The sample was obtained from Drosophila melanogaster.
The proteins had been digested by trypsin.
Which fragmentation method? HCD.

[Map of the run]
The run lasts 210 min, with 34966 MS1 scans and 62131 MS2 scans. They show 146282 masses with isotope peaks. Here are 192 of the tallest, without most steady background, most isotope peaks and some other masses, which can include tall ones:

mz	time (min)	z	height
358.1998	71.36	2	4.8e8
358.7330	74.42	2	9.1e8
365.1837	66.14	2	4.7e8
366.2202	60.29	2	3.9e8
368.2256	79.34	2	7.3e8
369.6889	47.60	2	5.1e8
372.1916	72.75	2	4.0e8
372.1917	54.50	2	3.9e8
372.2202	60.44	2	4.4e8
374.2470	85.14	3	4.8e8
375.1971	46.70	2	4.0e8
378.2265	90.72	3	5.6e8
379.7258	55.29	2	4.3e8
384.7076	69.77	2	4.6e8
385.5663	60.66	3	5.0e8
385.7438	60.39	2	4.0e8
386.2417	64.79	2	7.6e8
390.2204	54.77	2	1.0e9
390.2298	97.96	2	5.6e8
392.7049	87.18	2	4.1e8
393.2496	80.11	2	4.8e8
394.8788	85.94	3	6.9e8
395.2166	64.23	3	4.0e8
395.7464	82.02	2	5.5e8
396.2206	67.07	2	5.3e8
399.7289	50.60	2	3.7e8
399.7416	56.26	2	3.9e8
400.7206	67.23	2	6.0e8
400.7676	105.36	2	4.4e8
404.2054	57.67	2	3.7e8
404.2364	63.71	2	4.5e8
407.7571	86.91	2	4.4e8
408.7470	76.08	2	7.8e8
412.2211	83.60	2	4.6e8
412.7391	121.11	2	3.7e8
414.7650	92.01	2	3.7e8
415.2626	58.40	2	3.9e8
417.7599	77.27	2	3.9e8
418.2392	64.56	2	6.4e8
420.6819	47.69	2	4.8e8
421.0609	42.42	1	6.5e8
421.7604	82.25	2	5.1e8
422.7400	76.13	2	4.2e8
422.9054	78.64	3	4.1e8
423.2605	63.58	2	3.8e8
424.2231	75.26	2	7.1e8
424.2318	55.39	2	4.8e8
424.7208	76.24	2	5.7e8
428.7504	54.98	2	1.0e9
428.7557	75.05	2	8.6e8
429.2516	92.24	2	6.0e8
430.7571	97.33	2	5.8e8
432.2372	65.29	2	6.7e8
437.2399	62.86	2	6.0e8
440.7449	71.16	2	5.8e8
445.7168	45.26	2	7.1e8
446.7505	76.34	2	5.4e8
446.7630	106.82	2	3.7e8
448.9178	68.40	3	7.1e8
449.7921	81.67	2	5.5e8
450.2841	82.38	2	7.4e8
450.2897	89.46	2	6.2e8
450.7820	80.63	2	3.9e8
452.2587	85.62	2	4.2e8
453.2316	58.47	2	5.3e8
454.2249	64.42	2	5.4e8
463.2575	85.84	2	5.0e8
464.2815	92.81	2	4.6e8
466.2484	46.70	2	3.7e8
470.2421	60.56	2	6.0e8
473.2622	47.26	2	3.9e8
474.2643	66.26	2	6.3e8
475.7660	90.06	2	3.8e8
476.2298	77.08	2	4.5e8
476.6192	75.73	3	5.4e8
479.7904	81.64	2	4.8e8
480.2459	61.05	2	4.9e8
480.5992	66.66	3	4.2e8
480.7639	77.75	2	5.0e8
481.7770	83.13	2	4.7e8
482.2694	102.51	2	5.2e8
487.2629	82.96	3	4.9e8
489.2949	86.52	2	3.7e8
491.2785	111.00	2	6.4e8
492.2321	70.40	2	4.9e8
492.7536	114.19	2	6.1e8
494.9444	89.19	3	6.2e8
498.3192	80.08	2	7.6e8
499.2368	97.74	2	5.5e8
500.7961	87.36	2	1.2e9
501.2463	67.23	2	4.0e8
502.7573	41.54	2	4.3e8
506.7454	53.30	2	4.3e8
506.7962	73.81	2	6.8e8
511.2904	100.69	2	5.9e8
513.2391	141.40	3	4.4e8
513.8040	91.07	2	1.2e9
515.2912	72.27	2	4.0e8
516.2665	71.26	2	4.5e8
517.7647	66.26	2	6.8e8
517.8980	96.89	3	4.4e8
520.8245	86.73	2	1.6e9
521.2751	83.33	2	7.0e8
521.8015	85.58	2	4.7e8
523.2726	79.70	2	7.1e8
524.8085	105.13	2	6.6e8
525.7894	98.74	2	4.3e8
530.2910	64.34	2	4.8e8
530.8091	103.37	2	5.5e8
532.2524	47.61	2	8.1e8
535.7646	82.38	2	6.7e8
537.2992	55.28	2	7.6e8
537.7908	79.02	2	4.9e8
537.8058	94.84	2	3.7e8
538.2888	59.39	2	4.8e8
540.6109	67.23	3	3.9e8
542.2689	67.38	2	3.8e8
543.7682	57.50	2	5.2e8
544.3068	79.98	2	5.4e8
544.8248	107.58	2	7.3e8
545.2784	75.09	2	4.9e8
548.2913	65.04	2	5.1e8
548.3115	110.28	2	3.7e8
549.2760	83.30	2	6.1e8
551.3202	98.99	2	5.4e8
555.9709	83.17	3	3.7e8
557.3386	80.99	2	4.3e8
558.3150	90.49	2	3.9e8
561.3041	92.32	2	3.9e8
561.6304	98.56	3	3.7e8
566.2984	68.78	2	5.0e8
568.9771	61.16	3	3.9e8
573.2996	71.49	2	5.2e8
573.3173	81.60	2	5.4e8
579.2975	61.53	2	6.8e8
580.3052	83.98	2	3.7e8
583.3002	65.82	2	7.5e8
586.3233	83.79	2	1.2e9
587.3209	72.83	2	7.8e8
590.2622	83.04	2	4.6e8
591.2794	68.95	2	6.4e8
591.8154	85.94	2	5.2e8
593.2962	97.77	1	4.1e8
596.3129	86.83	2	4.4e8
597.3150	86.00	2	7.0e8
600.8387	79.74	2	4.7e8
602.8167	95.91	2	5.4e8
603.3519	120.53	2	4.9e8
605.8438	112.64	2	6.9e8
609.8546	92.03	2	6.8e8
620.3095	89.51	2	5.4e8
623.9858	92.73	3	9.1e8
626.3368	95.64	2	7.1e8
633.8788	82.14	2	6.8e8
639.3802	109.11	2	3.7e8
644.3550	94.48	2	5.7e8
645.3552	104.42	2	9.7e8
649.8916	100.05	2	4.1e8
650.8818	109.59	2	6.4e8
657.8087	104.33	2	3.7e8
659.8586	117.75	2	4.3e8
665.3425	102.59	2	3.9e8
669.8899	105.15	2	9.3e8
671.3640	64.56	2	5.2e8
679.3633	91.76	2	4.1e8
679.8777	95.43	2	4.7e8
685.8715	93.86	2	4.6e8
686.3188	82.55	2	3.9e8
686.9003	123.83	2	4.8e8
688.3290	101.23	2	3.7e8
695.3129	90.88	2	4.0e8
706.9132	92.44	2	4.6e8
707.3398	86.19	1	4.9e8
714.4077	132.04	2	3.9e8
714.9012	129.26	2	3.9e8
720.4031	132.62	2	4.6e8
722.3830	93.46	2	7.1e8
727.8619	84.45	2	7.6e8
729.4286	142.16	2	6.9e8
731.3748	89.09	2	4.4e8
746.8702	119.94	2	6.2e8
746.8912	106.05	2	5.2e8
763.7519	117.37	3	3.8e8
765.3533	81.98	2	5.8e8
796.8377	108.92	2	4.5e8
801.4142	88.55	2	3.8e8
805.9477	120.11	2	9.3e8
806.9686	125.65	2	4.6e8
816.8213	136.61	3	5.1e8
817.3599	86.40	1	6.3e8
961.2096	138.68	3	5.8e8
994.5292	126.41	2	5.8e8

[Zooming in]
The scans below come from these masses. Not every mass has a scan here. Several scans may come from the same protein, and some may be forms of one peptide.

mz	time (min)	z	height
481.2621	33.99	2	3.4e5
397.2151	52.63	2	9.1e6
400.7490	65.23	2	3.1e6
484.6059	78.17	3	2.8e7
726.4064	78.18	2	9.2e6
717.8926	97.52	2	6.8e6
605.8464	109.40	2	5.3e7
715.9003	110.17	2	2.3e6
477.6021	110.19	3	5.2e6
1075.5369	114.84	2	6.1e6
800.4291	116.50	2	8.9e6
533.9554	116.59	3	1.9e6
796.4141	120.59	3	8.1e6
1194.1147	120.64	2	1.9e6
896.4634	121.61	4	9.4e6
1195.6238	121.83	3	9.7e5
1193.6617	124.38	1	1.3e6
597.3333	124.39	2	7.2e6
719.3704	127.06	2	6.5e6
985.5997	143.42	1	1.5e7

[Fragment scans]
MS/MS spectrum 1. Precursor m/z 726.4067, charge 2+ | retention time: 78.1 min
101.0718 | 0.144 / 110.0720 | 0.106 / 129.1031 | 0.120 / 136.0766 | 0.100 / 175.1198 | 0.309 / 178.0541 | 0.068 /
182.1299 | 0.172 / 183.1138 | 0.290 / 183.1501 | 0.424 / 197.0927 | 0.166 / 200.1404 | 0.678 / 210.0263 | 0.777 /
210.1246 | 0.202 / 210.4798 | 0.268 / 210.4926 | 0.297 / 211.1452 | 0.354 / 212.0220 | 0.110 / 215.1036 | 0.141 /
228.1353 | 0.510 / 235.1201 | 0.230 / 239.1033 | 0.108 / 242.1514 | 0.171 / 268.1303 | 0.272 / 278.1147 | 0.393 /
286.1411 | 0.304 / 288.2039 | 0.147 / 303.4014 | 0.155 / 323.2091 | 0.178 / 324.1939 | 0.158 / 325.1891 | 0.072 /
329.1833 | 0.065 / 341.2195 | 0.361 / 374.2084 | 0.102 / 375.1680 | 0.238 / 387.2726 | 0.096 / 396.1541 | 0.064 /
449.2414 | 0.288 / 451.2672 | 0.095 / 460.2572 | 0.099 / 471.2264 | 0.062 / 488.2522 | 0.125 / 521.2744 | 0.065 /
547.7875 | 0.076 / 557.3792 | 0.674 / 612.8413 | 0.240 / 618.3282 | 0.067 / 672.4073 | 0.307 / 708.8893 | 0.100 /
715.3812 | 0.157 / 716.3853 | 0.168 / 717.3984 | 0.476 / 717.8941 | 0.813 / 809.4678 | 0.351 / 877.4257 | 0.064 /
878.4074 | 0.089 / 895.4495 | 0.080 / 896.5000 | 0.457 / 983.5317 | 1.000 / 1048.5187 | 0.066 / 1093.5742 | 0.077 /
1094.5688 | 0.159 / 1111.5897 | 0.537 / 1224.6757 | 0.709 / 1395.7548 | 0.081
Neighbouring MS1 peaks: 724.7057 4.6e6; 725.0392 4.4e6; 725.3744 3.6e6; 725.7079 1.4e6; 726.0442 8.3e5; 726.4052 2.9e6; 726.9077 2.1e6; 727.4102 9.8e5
Peak assignments:
175.12: y(1)
288.20: y(2)
387.27: y(3)
557.38: y(5)
672.41: y(6)
809.47: y(7)
896.50: y(8)
983.53: y(9)
1111.59: y(10)
1224.68: y(11)
612.84: y(11)++
228.14: b(2)
341.22: b(3)
1093.57: y(10)-H2O
1094.57: y(10)-NH3
547.79: y(10)-NH3++
210.12: b(2)-H2O
323.21: b(3)-H2O
324.19: b(3)-NH3
451.27: b(4)-H2O
877.43: b(8)-H2O
878.41: b(8)-NH3
1048.52: b(10)-NH3
101.07: a(1)
200.14: a(2)
717.40: p-H2O++
717.89: p-NH3++
242.15: int LQ
286.14: int DGL
329.18: int LQS
110.07: Imm-H
Best candidate: QVLQSSHDGLVIR - 99%
Protein: Arginase (Arg, O76895)

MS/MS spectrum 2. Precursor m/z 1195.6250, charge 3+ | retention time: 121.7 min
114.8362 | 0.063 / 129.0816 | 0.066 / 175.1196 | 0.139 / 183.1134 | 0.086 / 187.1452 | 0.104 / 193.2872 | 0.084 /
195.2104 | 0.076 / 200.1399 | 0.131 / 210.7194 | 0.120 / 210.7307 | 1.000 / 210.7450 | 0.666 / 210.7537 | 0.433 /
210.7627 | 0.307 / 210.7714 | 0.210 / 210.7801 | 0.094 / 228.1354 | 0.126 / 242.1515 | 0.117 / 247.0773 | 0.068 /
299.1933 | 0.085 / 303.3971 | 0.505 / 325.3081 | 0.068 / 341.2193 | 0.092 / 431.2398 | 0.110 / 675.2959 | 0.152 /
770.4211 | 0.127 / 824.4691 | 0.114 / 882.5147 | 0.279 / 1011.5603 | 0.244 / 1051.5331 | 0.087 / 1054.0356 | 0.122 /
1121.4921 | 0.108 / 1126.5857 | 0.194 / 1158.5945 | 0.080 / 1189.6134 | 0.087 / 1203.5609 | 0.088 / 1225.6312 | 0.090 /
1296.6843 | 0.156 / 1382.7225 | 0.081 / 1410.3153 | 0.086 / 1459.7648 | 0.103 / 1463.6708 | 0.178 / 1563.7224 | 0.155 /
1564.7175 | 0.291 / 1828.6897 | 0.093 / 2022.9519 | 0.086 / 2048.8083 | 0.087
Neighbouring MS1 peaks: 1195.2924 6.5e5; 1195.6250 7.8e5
Peak assignments:
175.12: y(1)
431.24: y(3)
882.51: y(7)
1011.56: y(8)
1126.59: y(9)
1296.68: y(11)
1459.76: y(12)
228.14: b(2)
341.22: b(3)
1054.04: b(19)-NH3++
200.14: a(2)
Best candidate: QVLQSSHDGLVIRDYGNLQYAVDEPLLQQQR via the M+2 peak - 85%
Protein: Arginase (Arg, O76895)

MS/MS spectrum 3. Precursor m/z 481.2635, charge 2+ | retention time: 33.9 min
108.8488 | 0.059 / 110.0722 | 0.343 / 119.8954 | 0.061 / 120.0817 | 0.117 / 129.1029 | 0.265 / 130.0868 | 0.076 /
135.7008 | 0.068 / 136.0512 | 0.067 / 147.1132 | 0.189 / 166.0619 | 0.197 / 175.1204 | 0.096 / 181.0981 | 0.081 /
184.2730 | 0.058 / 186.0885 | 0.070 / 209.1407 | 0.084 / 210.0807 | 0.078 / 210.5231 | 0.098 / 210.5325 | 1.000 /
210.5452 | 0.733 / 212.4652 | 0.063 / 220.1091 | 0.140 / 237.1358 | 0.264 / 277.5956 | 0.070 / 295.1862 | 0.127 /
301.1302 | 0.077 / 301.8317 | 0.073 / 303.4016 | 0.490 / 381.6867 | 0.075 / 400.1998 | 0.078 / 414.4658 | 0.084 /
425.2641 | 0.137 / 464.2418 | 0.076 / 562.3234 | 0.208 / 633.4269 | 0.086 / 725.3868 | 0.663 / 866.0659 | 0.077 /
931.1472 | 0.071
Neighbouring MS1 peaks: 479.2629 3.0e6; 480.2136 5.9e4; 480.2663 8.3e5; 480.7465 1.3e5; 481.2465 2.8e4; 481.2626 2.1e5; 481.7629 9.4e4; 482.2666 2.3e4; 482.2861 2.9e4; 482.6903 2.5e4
Peak assignments:
175.12: y(1)
425.26: y(3)
562.32: y(4)
725.39: y(5)
237.14: b(2)
400.20: b(3)
209.14: a(2)
110.07: Imm-H
Best candidate: VHYHHIR - 95%
Protein: Arginase (Arg, O76895)

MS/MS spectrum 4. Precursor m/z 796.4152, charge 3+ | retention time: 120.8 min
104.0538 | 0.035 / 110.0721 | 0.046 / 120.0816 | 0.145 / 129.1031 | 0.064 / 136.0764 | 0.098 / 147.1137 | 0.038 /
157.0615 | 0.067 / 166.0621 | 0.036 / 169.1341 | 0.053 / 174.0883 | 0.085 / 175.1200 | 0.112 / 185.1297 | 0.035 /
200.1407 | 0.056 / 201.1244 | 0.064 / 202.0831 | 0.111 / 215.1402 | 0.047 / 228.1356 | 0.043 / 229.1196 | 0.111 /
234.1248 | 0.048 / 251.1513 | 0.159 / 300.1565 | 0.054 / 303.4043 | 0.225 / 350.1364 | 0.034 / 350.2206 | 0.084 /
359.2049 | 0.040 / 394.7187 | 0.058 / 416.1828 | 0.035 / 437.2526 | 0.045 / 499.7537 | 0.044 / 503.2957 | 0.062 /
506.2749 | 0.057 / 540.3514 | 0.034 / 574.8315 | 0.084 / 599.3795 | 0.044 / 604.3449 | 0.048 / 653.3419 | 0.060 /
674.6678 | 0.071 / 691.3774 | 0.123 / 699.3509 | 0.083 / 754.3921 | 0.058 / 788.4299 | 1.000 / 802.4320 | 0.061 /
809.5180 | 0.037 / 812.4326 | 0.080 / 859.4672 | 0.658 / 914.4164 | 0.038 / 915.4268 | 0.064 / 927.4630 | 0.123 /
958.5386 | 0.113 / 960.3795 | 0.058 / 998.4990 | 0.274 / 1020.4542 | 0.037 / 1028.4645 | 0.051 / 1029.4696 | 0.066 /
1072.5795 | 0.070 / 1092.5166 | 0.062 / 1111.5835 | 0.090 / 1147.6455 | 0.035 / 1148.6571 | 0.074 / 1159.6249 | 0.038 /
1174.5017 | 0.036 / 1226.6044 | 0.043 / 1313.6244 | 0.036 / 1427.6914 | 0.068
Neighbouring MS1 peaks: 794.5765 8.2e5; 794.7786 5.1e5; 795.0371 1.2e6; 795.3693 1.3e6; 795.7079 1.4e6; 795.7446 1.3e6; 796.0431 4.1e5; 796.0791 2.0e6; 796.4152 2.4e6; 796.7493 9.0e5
Peak assignments:
175.12: y(1)
503.30: y(5)
604.34: y(6)
691.38: y(7)
788.43: y(8)
394.72: y(8)++
859.47: y(9)
958.54: y(10)
1072.58: y(11)
251.15: b(2)
350.22: b(3)
437.25: b(4)
699.35: b(6)
812.43: b(7)
927.46: b(8)
998.50: b(9)
499.75: b(9)++
1111.58: b(10)
1226.60: b(11)
1427.69: b(13)
174.09: int SN-CO
185.13: int AL
201.12: int DI-CO
202.08: int SN
229.12: int DI
300.16: int IDA
350.14: int SFD
416.18: int DSNV
110.07: Imm-H
120.08: Imm-F
Best candidate: IHVSFDIDALDSNVAPSTGTAVR via the M+2 peak - 99%
Protein: Arginase (Arg, O76895)

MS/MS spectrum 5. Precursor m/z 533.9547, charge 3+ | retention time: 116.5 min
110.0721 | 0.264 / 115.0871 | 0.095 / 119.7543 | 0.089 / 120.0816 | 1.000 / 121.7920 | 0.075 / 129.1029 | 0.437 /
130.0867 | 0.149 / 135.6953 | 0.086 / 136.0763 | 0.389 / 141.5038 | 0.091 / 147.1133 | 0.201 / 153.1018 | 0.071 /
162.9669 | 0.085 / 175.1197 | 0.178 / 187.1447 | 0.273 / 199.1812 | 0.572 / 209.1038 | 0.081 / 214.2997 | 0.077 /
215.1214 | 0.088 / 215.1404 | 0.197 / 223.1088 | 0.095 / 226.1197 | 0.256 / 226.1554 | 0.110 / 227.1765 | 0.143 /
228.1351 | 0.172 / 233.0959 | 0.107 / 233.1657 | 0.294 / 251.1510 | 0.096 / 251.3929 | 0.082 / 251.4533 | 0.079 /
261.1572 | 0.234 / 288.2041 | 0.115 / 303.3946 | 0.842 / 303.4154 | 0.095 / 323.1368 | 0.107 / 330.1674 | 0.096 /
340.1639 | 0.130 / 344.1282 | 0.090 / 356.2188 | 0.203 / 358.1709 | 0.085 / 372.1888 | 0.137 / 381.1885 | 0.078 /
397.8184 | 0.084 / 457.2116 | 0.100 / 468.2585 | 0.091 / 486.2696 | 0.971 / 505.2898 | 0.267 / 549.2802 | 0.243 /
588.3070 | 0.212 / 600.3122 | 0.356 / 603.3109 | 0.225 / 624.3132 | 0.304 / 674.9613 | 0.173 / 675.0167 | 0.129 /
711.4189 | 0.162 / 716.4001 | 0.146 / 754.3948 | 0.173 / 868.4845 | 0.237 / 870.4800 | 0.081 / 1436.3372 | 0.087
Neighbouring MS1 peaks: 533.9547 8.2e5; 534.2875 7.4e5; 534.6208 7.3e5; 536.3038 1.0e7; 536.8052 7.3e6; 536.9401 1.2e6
Peak assignments:
147.11: y(1)
261.16: y(2)
486.27: y(4)
600.31: y(5)
227.18: b(2)
356.22: b(3)
588.31: b(5)
129.10: y(1)-H2O
130.09: y(1)-NH3
372.19: y(3)-NH3
468.26: y(4)-H2O
199.18: a(2)
330.17: int TLD
340.16: int NPQ
Best candidate: IIEMTLDALNPQNK - 99%
Protein: Arginase (Arg, O76895)

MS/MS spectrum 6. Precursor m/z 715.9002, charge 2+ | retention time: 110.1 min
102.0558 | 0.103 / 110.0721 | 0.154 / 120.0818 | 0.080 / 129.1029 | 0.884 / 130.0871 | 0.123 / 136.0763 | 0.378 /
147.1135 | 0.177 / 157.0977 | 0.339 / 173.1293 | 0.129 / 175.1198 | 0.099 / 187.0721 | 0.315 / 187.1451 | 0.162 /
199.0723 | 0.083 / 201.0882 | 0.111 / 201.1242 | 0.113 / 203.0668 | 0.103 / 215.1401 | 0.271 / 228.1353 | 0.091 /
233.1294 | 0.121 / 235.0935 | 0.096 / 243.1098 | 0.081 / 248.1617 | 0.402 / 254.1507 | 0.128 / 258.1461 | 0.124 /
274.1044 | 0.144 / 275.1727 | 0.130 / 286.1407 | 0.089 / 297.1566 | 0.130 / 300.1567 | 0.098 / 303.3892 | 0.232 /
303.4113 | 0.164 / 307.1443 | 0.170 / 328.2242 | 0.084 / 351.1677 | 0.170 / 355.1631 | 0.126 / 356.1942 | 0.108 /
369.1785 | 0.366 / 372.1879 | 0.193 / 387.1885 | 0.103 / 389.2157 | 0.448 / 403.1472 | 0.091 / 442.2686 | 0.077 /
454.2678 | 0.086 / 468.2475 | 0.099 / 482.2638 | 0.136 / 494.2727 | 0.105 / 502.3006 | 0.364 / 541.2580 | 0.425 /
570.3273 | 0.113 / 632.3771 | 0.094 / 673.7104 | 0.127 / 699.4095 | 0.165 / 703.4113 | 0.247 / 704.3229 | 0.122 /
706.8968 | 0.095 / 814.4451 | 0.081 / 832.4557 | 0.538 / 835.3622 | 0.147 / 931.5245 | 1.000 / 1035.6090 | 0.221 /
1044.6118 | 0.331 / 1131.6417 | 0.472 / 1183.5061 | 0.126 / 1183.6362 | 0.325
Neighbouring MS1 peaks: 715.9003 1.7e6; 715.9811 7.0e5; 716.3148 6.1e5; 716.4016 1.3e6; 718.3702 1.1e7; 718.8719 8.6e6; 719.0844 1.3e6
Peak assignments:
147.11: y(1)
248.16: y(2)
632.38: y(5)
703.41: y(6)
832.46: y(7)
931.52: y(8)
1044.61: y(9)
1131.64: y(10)
187.07: b(2)
300.16: b(3)
387.19: b(4)
1183.64: b(11)
129.10: y(1)-H2O
130.09: y(1)-NH3
814.45: y(7)-H2O
369.18: b(4)-H2O
482.26: b(5)-H2O
102.06: a(1)
706.90: p-H2O++
258.15: int GIS
Best candidate: EGISIVEALRDTK - 99%
Protein: Arginase (Arg, O76895)
Probably co-isolated: GVESPYC[+57.0215]GIANYMYPHC[+57.0215]K, 3+, precursor 715.98. Ions: b(2) 157.10, b(3) 286.14, y(2) 307.14, y(4) 541.26, y(5) 704.32, y(6) 835.36, y(9) 1183.51

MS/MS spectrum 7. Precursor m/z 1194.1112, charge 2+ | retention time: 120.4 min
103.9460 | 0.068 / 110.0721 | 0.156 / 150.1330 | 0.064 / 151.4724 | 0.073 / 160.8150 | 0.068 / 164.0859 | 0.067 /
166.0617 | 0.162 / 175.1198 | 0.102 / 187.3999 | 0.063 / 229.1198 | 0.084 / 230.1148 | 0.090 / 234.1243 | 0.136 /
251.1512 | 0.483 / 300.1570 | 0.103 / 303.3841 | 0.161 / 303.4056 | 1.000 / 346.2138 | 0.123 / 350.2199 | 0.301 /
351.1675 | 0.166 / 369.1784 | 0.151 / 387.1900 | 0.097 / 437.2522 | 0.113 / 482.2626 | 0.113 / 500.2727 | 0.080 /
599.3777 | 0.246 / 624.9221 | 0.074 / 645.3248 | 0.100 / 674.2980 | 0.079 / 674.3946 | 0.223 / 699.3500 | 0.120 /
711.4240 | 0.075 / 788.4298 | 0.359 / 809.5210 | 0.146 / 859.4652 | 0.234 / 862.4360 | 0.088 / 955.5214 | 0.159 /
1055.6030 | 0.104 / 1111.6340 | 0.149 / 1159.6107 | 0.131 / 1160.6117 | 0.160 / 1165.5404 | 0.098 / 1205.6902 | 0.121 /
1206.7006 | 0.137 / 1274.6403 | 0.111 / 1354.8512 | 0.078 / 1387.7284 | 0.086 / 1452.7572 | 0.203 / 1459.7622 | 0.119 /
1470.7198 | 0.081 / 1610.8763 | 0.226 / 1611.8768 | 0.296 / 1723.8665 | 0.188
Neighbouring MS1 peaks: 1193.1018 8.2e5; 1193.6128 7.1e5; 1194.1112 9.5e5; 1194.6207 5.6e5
Peak assignments:
175.12: y(1)
788.43: y(8)
859.47: y(9)
1159.61: y(12)
1274.64: y(13)
1387.73: y(14)
251.15: b(2)
350.22: b(3)
437.25: b(4)
699.35: b(6)
230.11: int GTA
300.16: int IDA
387.19: int ALDS
110.07: Imm-H
1160.61: y(12) 13C
Best candidate: IHVSFDIDALDSNVAPSTGTAVR via the M+2 peak - 90%
Protein: Arginase (Arg, O76895)

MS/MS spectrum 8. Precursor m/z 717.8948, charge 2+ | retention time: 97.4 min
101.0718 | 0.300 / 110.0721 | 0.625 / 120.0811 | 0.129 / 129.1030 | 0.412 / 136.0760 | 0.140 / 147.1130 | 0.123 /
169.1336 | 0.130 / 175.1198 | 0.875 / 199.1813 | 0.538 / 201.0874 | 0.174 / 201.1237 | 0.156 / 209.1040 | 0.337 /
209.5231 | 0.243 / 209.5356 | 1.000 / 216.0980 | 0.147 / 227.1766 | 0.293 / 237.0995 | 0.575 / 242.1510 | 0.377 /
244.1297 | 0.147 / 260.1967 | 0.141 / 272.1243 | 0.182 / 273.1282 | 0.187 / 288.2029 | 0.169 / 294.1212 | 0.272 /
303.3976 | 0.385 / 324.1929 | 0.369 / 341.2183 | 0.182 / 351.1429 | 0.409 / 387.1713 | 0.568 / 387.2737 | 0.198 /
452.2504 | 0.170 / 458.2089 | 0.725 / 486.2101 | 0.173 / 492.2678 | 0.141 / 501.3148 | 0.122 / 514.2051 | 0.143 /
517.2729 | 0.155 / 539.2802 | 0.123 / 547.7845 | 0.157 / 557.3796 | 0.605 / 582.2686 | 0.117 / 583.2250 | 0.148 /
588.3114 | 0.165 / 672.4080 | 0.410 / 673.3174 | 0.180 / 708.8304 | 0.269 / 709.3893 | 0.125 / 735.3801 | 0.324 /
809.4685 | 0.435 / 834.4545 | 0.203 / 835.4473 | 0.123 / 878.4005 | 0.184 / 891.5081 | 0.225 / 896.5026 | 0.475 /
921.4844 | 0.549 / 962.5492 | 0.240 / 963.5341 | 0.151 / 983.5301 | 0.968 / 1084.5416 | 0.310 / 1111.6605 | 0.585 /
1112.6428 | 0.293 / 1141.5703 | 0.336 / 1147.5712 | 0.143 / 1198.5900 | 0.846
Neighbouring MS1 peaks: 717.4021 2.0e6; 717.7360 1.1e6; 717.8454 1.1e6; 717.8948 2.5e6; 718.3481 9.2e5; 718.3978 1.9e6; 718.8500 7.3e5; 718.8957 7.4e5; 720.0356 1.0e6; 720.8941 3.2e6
Compared with scan 1, this peptide measures about 17.02 Da lighter. The peaks in common include that scan's y(1), y(2), y(3), y(5), y(6), y(7), y(8) and y(9). Shifted by that mass: that scan's b(3) to 324.19.
Peak assignments:
175.12: y(1)
288.20: y(2)
387.27: y(3)
557.38: y(5)
672.41: y(6)
809.47: y(7)
896.50: y(8)
983.53: y(9)
492.27: y(9)++
324.19: b(3)
452.25: b(4)
539.28: b(5)
878.40: b(8)
1147.57: b(11)
547.78: y(10)-NH3++
709.39: p-NH3++
341.22: int VLQ
101.07: Imm-Q
110.07: Imm-H
Best candidate: [-17.0265]-QVLQSSHDGLVIR - 99%
Protein: Arginase (Arg, O76895)

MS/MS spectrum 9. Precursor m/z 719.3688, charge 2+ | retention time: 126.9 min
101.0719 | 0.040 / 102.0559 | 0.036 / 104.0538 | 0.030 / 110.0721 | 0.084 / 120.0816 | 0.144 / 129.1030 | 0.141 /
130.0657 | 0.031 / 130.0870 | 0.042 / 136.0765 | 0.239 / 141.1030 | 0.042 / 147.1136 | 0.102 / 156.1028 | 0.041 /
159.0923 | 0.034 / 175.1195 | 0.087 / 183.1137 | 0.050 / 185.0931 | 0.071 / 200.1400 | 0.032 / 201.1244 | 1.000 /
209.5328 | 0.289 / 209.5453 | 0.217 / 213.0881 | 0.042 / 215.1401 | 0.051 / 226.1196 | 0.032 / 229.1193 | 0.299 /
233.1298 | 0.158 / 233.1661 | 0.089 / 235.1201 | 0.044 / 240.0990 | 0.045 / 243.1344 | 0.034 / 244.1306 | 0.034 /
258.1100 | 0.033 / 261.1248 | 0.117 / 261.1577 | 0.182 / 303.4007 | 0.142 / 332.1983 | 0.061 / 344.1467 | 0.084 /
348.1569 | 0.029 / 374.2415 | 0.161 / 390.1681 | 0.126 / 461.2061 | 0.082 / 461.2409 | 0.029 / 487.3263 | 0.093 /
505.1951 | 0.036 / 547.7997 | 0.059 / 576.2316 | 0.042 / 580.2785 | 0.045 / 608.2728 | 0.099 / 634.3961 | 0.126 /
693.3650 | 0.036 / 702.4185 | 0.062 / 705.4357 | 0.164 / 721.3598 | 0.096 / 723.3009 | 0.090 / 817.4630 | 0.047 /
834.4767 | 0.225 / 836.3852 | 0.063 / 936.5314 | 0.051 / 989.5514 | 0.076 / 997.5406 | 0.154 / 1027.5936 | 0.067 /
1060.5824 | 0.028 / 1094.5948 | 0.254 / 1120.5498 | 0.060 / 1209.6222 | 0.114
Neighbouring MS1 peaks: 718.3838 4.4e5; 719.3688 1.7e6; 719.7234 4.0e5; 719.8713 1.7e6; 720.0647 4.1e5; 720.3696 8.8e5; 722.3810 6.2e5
Peak assignments:
147.11: y(1)
261.16: y(2)
374.24: y(3)
487.33: y(4)
634.40: y(5)
705.44: y(6)
834.48: y(7)
997.54: y(8)
1094.59: y(9)
547.80: y(9)++
1209.62: y(10)
229.12: b(2)
344.15: b(3)
129.10: y(1)-H2O
130.09: y(1)-NH3
244.13: y(2)-NH3
201.12: a(2)
185.09: int DP-CO
213.09: int DP
233.13: int PY-CO
261.12: int PY
332.20: int AFI
348.16: int EAF
390.17: int PYE
461.21: int PYEA
461.24: int EAFI
505.20: int DPYE
608.27: int PYEAF
721.36: int PYEAFI
102.06: Imm-E
120.08: Imm-F
136.08: Imm-Y
Best candidate: DIDPYEAFILNK - 99%
Protein: Arginase (Arg, O76895)

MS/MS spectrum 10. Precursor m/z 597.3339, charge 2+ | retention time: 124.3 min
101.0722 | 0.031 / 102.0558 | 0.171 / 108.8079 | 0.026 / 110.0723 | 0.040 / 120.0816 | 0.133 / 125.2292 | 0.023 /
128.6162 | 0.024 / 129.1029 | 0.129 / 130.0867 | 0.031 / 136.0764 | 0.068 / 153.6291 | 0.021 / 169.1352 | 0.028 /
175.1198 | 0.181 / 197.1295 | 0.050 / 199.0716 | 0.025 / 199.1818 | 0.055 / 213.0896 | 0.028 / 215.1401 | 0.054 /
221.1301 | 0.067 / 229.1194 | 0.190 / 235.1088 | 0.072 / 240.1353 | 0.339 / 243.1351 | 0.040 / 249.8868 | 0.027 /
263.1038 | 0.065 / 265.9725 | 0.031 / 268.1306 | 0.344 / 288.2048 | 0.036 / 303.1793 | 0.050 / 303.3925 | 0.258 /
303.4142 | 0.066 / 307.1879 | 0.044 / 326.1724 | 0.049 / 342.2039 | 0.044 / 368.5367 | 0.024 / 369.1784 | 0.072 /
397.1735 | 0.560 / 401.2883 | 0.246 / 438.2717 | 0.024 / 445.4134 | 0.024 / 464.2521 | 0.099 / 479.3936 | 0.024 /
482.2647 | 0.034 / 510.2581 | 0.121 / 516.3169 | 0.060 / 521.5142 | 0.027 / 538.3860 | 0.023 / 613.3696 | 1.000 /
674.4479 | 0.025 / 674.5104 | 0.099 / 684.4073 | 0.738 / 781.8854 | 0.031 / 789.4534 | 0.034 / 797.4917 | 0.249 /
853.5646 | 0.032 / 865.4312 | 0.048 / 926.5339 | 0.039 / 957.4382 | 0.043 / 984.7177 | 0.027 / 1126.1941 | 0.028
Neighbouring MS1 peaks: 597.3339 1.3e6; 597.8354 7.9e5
Peak assignments:
175.12: y(1)
288.20: y(2)
401.29: y(3)
516.32: y(4)
613.37: y(5)
307.19: y(5)++
684.41: y(6)
797.49: y(7)
926.53: y(8)
268.13: b(3)
397.17: b(4)
510.26: b(5)
240.14: a(3)
369.18: a(4)
482.26: a(5)
213.09: int PD
215.14: int EL-CO
229.12: int VE
243.14: int EL
326.17: int PDL
342.20: int VEL
101.07: Imm-Q
102.06: Imm-E
Best candidate: [-17.0265]-QGVELAPDLLR - 99%
Protein: Arginase (Arg, O76895)

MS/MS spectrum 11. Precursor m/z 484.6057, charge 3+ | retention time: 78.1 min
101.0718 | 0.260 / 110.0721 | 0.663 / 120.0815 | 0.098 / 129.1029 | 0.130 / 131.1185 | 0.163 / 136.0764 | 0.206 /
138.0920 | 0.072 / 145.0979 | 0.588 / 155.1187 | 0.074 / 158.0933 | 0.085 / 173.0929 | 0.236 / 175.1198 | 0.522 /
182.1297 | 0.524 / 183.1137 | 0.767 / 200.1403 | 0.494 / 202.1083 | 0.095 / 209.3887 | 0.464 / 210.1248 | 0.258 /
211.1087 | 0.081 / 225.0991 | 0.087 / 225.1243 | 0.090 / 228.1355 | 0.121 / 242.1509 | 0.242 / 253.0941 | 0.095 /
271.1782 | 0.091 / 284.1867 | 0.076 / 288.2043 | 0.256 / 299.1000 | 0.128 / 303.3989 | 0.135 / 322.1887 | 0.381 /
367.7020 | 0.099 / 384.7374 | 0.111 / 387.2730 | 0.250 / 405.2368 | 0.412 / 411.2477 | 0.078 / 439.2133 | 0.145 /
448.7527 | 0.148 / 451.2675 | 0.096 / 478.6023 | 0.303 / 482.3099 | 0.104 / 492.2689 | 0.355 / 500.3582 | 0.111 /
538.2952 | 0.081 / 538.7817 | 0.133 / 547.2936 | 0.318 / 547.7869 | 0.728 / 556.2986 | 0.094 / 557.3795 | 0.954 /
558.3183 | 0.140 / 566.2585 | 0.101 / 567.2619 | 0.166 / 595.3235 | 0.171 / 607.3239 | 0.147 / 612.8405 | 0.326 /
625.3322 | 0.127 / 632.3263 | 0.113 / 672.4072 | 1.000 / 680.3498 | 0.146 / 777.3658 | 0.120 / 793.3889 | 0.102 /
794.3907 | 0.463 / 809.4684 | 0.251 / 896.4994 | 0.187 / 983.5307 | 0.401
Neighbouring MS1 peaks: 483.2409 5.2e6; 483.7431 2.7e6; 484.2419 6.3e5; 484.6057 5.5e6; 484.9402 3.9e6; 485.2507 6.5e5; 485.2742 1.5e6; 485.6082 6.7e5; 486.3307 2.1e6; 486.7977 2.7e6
Same neutral mass as scan 1, at another charge and at about the same time. Shared peaks include scan 1's y(2), y(3), y(5), y(6), y(7), y(8), y(9) and y(11)++.
Peak assignments:
175.12: y(1)
288.20: y(2)
387.27: y(3)
500.36: y(4)
557.38: y(5)
672.41: y(6)
809.47: y(7)
405.24: y(7)++
896.50: y(8)
448.75: y(8)++
983.53: y(9)
492.27: y(9)++
612.84: y(11)++
228.14: b(2)
158.09: y(1)-NH3
271.18: y(2)-NH3
547.29: y(10)-H2O++
547.79: y(10)-NH3++
210.12: b(2)-H2O
211.11: b(2)-NH3
451.27: b(4)-H2O
538.30: b(5)-H2O
625.33: b(6)-H2O
439.21: b(8)-H2O++
101.07: a(1)
200.14: a(2)
478.60: p-H2O+++
225.10: int SH
242.15: int LQ
253.09: int HD
110.07: Imm-H
Best candidate: QVLQSSHDGLVIR - 99%
Protein: Arginase (Arg, O76895)

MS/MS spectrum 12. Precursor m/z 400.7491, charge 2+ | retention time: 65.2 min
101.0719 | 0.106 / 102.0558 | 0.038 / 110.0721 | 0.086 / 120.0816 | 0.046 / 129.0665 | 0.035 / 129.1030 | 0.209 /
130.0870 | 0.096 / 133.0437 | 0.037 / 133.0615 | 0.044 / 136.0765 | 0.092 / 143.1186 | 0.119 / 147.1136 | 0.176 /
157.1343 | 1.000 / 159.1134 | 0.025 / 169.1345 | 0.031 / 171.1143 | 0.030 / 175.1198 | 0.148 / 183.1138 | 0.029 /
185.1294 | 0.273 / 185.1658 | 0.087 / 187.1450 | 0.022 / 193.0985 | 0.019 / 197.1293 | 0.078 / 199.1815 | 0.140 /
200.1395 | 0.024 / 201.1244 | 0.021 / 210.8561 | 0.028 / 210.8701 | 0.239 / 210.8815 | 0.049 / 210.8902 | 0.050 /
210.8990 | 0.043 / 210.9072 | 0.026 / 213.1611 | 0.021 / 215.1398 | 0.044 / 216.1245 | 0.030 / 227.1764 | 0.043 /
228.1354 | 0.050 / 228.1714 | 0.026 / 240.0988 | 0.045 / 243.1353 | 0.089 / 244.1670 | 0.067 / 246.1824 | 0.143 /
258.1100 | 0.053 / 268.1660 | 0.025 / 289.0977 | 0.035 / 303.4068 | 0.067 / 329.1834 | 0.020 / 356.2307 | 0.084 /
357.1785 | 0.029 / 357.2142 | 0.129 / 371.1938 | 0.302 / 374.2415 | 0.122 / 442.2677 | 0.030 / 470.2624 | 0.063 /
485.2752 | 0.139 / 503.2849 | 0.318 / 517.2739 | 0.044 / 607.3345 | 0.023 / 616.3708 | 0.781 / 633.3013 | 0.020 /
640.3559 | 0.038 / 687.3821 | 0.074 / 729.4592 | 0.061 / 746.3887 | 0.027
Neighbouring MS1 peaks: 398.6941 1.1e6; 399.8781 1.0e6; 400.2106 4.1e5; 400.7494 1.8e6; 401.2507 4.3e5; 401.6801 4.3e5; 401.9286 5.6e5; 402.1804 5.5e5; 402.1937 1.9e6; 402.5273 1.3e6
Peak assignments:
147.11: y(1)
246.18: y(2)
374.24: y(3)
503.28: y(4)
616.37: y(5)
729.46: y(6)
185.13: b(2)
129.10: y(1)-H2O
130.09: y(1)-NH3
228.17: y(2)-H2O
356.23: y(3)-H2O
357.21: y(3)-NH3
485.28: y(4)-H2O
157.13: a(2)
199.18: int LI-CO
200.14: int QV-CO
215.14: int IE-CO
227.18: int LI
228.14: int QV
240.10: int EQ-H2O
243.14: int IE
258.11: int EQ
357.18: int EQV
371.19: int IEQ
470.26: int IEQV
101.07: Imm-Q
102.06: Imm-E
Best candidate: ALIEQVK - 95%
Protein: Arginase (Arg, O76895)

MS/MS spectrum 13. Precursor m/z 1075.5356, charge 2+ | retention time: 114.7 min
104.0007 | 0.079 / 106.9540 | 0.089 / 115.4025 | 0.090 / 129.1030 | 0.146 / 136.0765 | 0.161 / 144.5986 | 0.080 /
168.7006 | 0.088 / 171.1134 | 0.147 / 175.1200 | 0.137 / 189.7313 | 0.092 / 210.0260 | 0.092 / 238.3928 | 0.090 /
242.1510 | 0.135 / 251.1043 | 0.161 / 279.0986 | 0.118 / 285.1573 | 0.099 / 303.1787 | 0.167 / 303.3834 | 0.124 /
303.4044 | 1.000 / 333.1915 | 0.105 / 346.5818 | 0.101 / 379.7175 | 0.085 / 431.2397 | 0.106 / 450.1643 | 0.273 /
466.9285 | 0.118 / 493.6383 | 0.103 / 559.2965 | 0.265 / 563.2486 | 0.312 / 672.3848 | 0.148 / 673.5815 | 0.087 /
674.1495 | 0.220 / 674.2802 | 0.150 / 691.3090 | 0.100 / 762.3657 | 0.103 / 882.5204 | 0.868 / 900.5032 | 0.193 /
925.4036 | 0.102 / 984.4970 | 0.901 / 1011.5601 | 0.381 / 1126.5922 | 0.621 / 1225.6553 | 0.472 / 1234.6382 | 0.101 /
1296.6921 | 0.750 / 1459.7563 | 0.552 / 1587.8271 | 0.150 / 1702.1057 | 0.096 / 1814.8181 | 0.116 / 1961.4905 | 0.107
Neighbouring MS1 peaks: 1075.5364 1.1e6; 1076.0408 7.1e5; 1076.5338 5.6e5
Peak assignments:
175.12: y(1)
303.18: y(2)
431.24: y(3)
559.30: y(4)
672.38: y(5)
882.52: y(7)
1011.56: y(8)
1126.59: y(9)
1225.66: y(10)
1296.69: y(11)
1459.76: y(12)
1587.83: y(13)
279.10: b(2)
450.16: b(4)
563.25: b(5)
691.31: b(6)
925.40: b(8)
674.28: b(6)-NH3
251.10: a(2)
171.11: int AV
242.15: int LQ
285.16: int GNL
136.08: Imm-Y
Best candidate: DYGNLQYAVDEPLLQQQR - 99%
Protein: Arginase (Arg, O76895)

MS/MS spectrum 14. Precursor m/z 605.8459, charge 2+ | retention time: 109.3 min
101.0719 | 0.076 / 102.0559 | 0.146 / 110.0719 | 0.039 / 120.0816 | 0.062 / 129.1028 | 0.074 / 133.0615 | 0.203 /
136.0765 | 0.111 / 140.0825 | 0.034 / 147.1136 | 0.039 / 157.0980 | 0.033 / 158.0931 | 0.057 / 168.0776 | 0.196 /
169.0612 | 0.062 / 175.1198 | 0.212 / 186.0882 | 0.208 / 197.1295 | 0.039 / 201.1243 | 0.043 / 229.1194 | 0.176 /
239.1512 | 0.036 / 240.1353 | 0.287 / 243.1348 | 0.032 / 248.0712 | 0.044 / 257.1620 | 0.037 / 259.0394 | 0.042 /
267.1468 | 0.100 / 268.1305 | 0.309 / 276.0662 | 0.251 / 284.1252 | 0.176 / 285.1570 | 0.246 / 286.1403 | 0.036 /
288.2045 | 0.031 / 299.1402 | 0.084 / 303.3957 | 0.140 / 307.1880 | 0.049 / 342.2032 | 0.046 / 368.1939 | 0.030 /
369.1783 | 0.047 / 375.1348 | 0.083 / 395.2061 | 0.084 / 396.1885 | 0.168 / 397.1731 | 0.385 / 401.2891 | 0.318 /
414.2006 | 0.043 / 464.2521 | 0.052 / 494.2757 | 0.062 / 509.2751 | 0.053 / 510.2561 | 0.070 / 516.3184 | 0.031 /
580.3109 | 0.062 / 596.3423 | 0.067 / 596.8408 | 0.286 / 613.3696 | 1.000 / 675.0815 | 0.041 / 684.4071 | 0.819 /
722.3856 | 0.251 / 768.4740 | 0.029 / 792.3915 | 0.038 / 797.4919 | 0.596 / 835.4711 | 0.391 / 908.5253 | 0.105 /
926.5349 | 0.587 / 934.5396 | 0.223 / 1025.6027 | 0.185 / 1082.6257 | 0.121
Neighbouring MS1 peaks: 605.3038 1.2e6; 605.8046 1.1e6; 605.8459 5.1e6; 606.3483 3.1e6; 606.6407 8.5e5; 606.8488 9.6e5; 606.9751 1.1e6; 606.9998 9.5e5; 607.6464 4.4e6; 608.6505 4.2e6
Relative to scan 10, the neutral mass is about 17.02 Da heavier. Recurring here: that scan's y(2), y(3), y(4), y(5), y(5)++, y(6), y(7) and y(8). Moved by the same mass: scan 10's b(3) to 285.16, b(4) to 414.20.
Peak assignments:
175.12: y(1)
288.20: y(2)
401.29: y(3)
516.32: y(4)
613.37: y(5)
307.19: y(5)++
684.41: y(6)
797.49: y(7)
926.53: y(8)
1025.60: y(9)
1082.63: y(10)
186.09: b(2)
285.16: b(3)
414.20: b(4)
596.34: y(5)-NH3
908.53: y(8)-H2O
168.08: b(2)-H2O
169.06: b(2)-NH3
267.15: b(3)-H2O
268.13: b(3)-NH3
396.19: b(4)-H2O
397.17: b(4)-NH3
509.28: b(5)-H2O
510.26: b(5)-NH3
580.31: b(6)-H2O
792.39: b(8)-H2O
101.07: a(1)
158.09: a(2)
257.16: a(3)
596.84: p-H2O++
129.10: int GV-CO
157.10: int GV
201.12: int VE-CO
229.12: int VE
243.13: int EL
284.13: int APD
286.14: int GVE
342.20: int VEL
102.06: Imm-E
Best candidate: QGVELAPDLLR - 99%
Protein: Arginase (Arg, O76895)
Probably co-isolated: DC[+57.0215]VIDLVGYR, 2+, precursor 605.30. Ions: b(2) 276.07, b(3) 375.13, y(3) 395.21, y(4) 494.28, y(6) 722.39, y(7) 835.47, y(8) 934.54

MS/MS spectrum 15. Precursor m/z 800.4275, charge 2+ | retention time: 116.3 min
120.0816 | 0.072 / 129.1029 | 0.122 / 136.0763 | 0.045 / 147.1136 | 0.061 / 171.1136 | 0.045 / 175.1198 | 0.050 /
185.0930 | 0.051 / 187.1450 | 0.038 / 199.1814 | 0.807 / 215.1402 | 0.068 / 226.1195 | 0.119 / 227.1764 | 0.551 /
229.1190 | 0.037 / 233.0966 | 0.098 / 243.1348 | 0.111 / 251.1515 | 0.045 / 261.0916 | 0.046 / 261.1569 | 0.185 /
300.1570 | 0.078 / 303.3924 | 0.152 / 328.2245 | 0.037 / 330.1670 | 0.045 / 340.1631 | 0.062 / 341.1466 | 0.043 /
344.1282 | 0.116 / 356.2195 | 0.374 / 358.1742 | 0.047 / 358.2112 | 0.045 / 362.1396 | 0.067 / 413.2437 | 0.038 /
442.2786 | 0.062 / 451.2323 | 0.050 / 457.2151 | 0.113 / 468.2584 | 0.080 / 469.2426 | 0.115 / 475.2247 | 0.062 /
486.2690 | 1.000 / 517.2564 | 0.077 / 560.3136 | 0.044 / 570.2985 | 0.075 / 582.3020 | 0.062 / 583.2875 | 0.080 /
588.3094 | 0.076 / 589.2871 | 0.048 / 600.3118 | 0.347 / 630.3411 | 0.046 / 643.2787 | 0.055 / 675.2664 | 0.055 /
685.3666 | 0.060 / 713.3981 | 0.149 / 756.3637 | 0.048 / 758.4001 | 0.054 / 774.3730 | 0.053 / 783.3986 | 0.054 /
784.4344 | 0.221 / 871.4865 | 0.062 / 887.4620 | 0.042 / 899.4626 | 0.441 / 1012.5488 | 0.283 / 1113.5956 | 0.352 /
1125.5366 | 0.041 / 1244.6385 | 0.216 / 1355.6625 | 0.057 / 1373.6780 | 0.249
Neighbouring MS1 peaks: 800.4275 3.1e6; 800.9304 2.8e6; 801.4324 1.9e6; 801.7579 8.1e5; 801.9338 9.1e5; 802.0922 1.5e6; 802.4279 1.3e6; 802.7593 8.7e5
The same neutral mass as scan 5, at another charge and at about the same time. Recurring here: scan 5's b(2), b(3), b(5), y(1), y(2), y(4) and y(5).
Peak assignments:
147.11: y(1)
261.16: y(2)
486.27: y(4)
600.31: y(5)
713.40: y(6)
784.43: y(7)
899.46: y(8)
1012.55: y(9)
1113.60: y(10)
1244.64: y(11)
1373.68: y(12)
227.18: b(2)
356.22: b(3)
588.31: b(5)
887.46: b(8)
129.10: y(1)-H2O
468.26: y(4)-H2O
583.29: y(5)-NH3
1355.66: y(12)-H2O
570.30: b(5)-H2O
199.18: a(2)
328.22: a(3)
560.31: a(5)
187.15: int TL-CO
215.14: int TL
226.12: int PQ
229.12: int LD
233.10: int MT
243.13: int IE
261.09: int EM
300.16: int LDA
330.17: int TLD
340.16: int NPQ
344.13: int EMT-H2O
362.14: int EMT
413.24: int LDAL
475.22: int IEMT
Best candidate: IIEMTLDALNPQNK - 99%
Protein: Arginase (Arg, O76895)

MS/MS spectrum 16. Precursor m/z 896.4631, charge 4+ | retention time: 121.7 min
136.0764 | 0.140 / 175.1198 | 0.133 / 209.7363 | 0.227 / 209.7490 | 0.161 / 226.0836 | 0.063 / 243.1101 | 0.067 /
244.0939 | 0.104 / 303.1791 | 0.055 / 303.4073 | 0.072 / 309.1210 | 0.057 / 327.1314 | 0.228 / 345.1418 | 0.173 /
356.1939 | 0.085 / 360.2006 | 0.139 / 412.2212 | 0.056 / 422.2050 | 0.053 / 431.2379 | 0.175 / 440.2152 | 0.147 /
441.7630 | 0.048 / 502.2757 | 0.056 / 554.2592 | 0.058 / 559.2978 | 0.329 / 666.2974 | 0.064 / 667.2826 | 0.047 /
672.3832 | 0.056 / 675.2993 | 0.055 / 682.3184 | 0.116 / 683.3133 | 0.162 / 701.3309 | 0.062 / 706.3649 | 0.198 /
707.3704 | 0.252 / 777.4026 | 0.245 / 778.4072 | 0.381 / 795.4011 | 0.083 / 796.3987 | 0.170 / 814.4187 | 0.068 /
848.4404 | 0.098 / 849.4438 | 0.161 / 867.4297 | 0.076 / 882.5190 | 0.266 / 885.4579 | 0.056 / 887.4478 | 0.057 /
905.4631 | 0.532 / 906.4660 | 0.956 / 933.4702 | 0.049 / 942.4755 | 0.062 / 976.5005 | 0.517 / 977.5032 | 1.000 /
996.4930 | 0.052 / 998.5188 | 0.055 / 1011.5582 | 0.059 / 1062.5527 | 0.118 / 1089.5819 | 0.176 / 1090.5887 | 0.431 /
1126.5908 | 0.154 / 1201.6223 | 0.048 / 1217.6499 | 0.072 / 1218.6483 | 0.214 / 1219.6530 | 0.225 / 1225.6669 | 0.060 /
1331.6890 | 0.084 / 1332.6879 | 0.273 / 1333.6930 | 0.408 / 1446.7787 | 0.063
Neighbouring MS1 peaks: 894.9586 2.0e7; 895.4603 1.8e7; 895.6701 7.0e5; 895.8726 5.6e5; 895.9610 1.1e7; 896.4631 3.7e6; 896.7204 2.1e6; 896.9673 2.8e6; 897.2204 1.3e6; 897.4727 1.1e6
Compared with scan 13, the neutral mass is about 1432.77 Da heavier. The peaks in common include scan 13's y(2), y(3), y(4), y(5), y(7), y(8), y(9) and y(10).
Peak assignments:
175.12: y(1)
303.18: y(2)
431.24: y(3)
559.30: y(4)
672.38: y(5)
882.52: y(7)
441.76: y(7)++
1011.56: y(8)
1126.59: y(9)
1225.67: y(10)
998.52: b(18)++
1062.55: b(19)++
933.47: b(25)+++
1201.62: y(20)-NH3++
136.08: Imm-Y
Best candidate: QVLQSSHDGLVIRDYGNLQYAVDEPLLQQQR - 90%
Protein: Arginase (Arg, O76895)

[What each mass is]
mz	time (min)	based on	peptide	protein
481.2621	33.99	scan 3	VHYHHIR	Arg
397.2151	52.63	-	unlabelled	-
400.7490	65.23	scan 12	ALIEQVK	Arg
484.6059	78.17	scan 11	QVLQSSHDGLVIR	Arg
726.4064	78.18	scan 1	QVLQSSHDGLVIR	Arg
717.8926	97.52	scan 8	[-17.0265]-QVLQSSHDGLVIR	Arg
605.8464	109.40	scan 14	QGVELAPDLLR	Arg
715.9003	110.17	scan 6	EGISIVEALRDTK	Arg
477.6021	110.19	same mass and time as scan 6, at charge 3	EGISIVEALRDTK	Arg
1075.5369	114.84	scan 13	DYGNLQYAVDEPLLQQQR	Arg
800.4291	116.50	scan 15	IIEMTLDALNPQNK	Arg
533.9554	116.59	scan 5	IIEMTLDALNPQNK	Arg
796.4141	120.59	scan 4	IHVSFDIDALDSNVAPSTGTAVR via the M+2 peak	Arg
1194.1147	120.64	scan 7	IHVSFDIDALDSNVAPSTGTAVR via the M+2 peak	Arg
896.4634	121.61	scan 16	QVLQSSHDGLVIRDYGNLQYAVDEPLLQQQR	Arg
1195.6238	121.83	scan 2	QVLQSSHDGLVIRDYGNLQYAVDEPLLQQQR via the M+2 peak	Arg
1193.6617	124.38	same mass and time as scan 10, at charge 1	[-17.0265]-QGVELAPDLLR	Arg
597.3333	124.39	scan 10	[-17.0265]-QGVELAPDLLR	Arg
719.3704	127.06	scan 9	DIDPYEAFILNK	Arg
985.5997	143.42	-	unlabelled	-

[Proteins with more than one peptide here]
- Scans 1, 2, 3, 4, 5, 6, 7, 8, 9, 10, 11, 12, 13, 14, 15 and 16: 10 peptides of Arginase (Arg, O76895). These scans cover residues 46-56, 62-99, 110-116, 212-223, 242-278 and 285-297 of its 351 residues.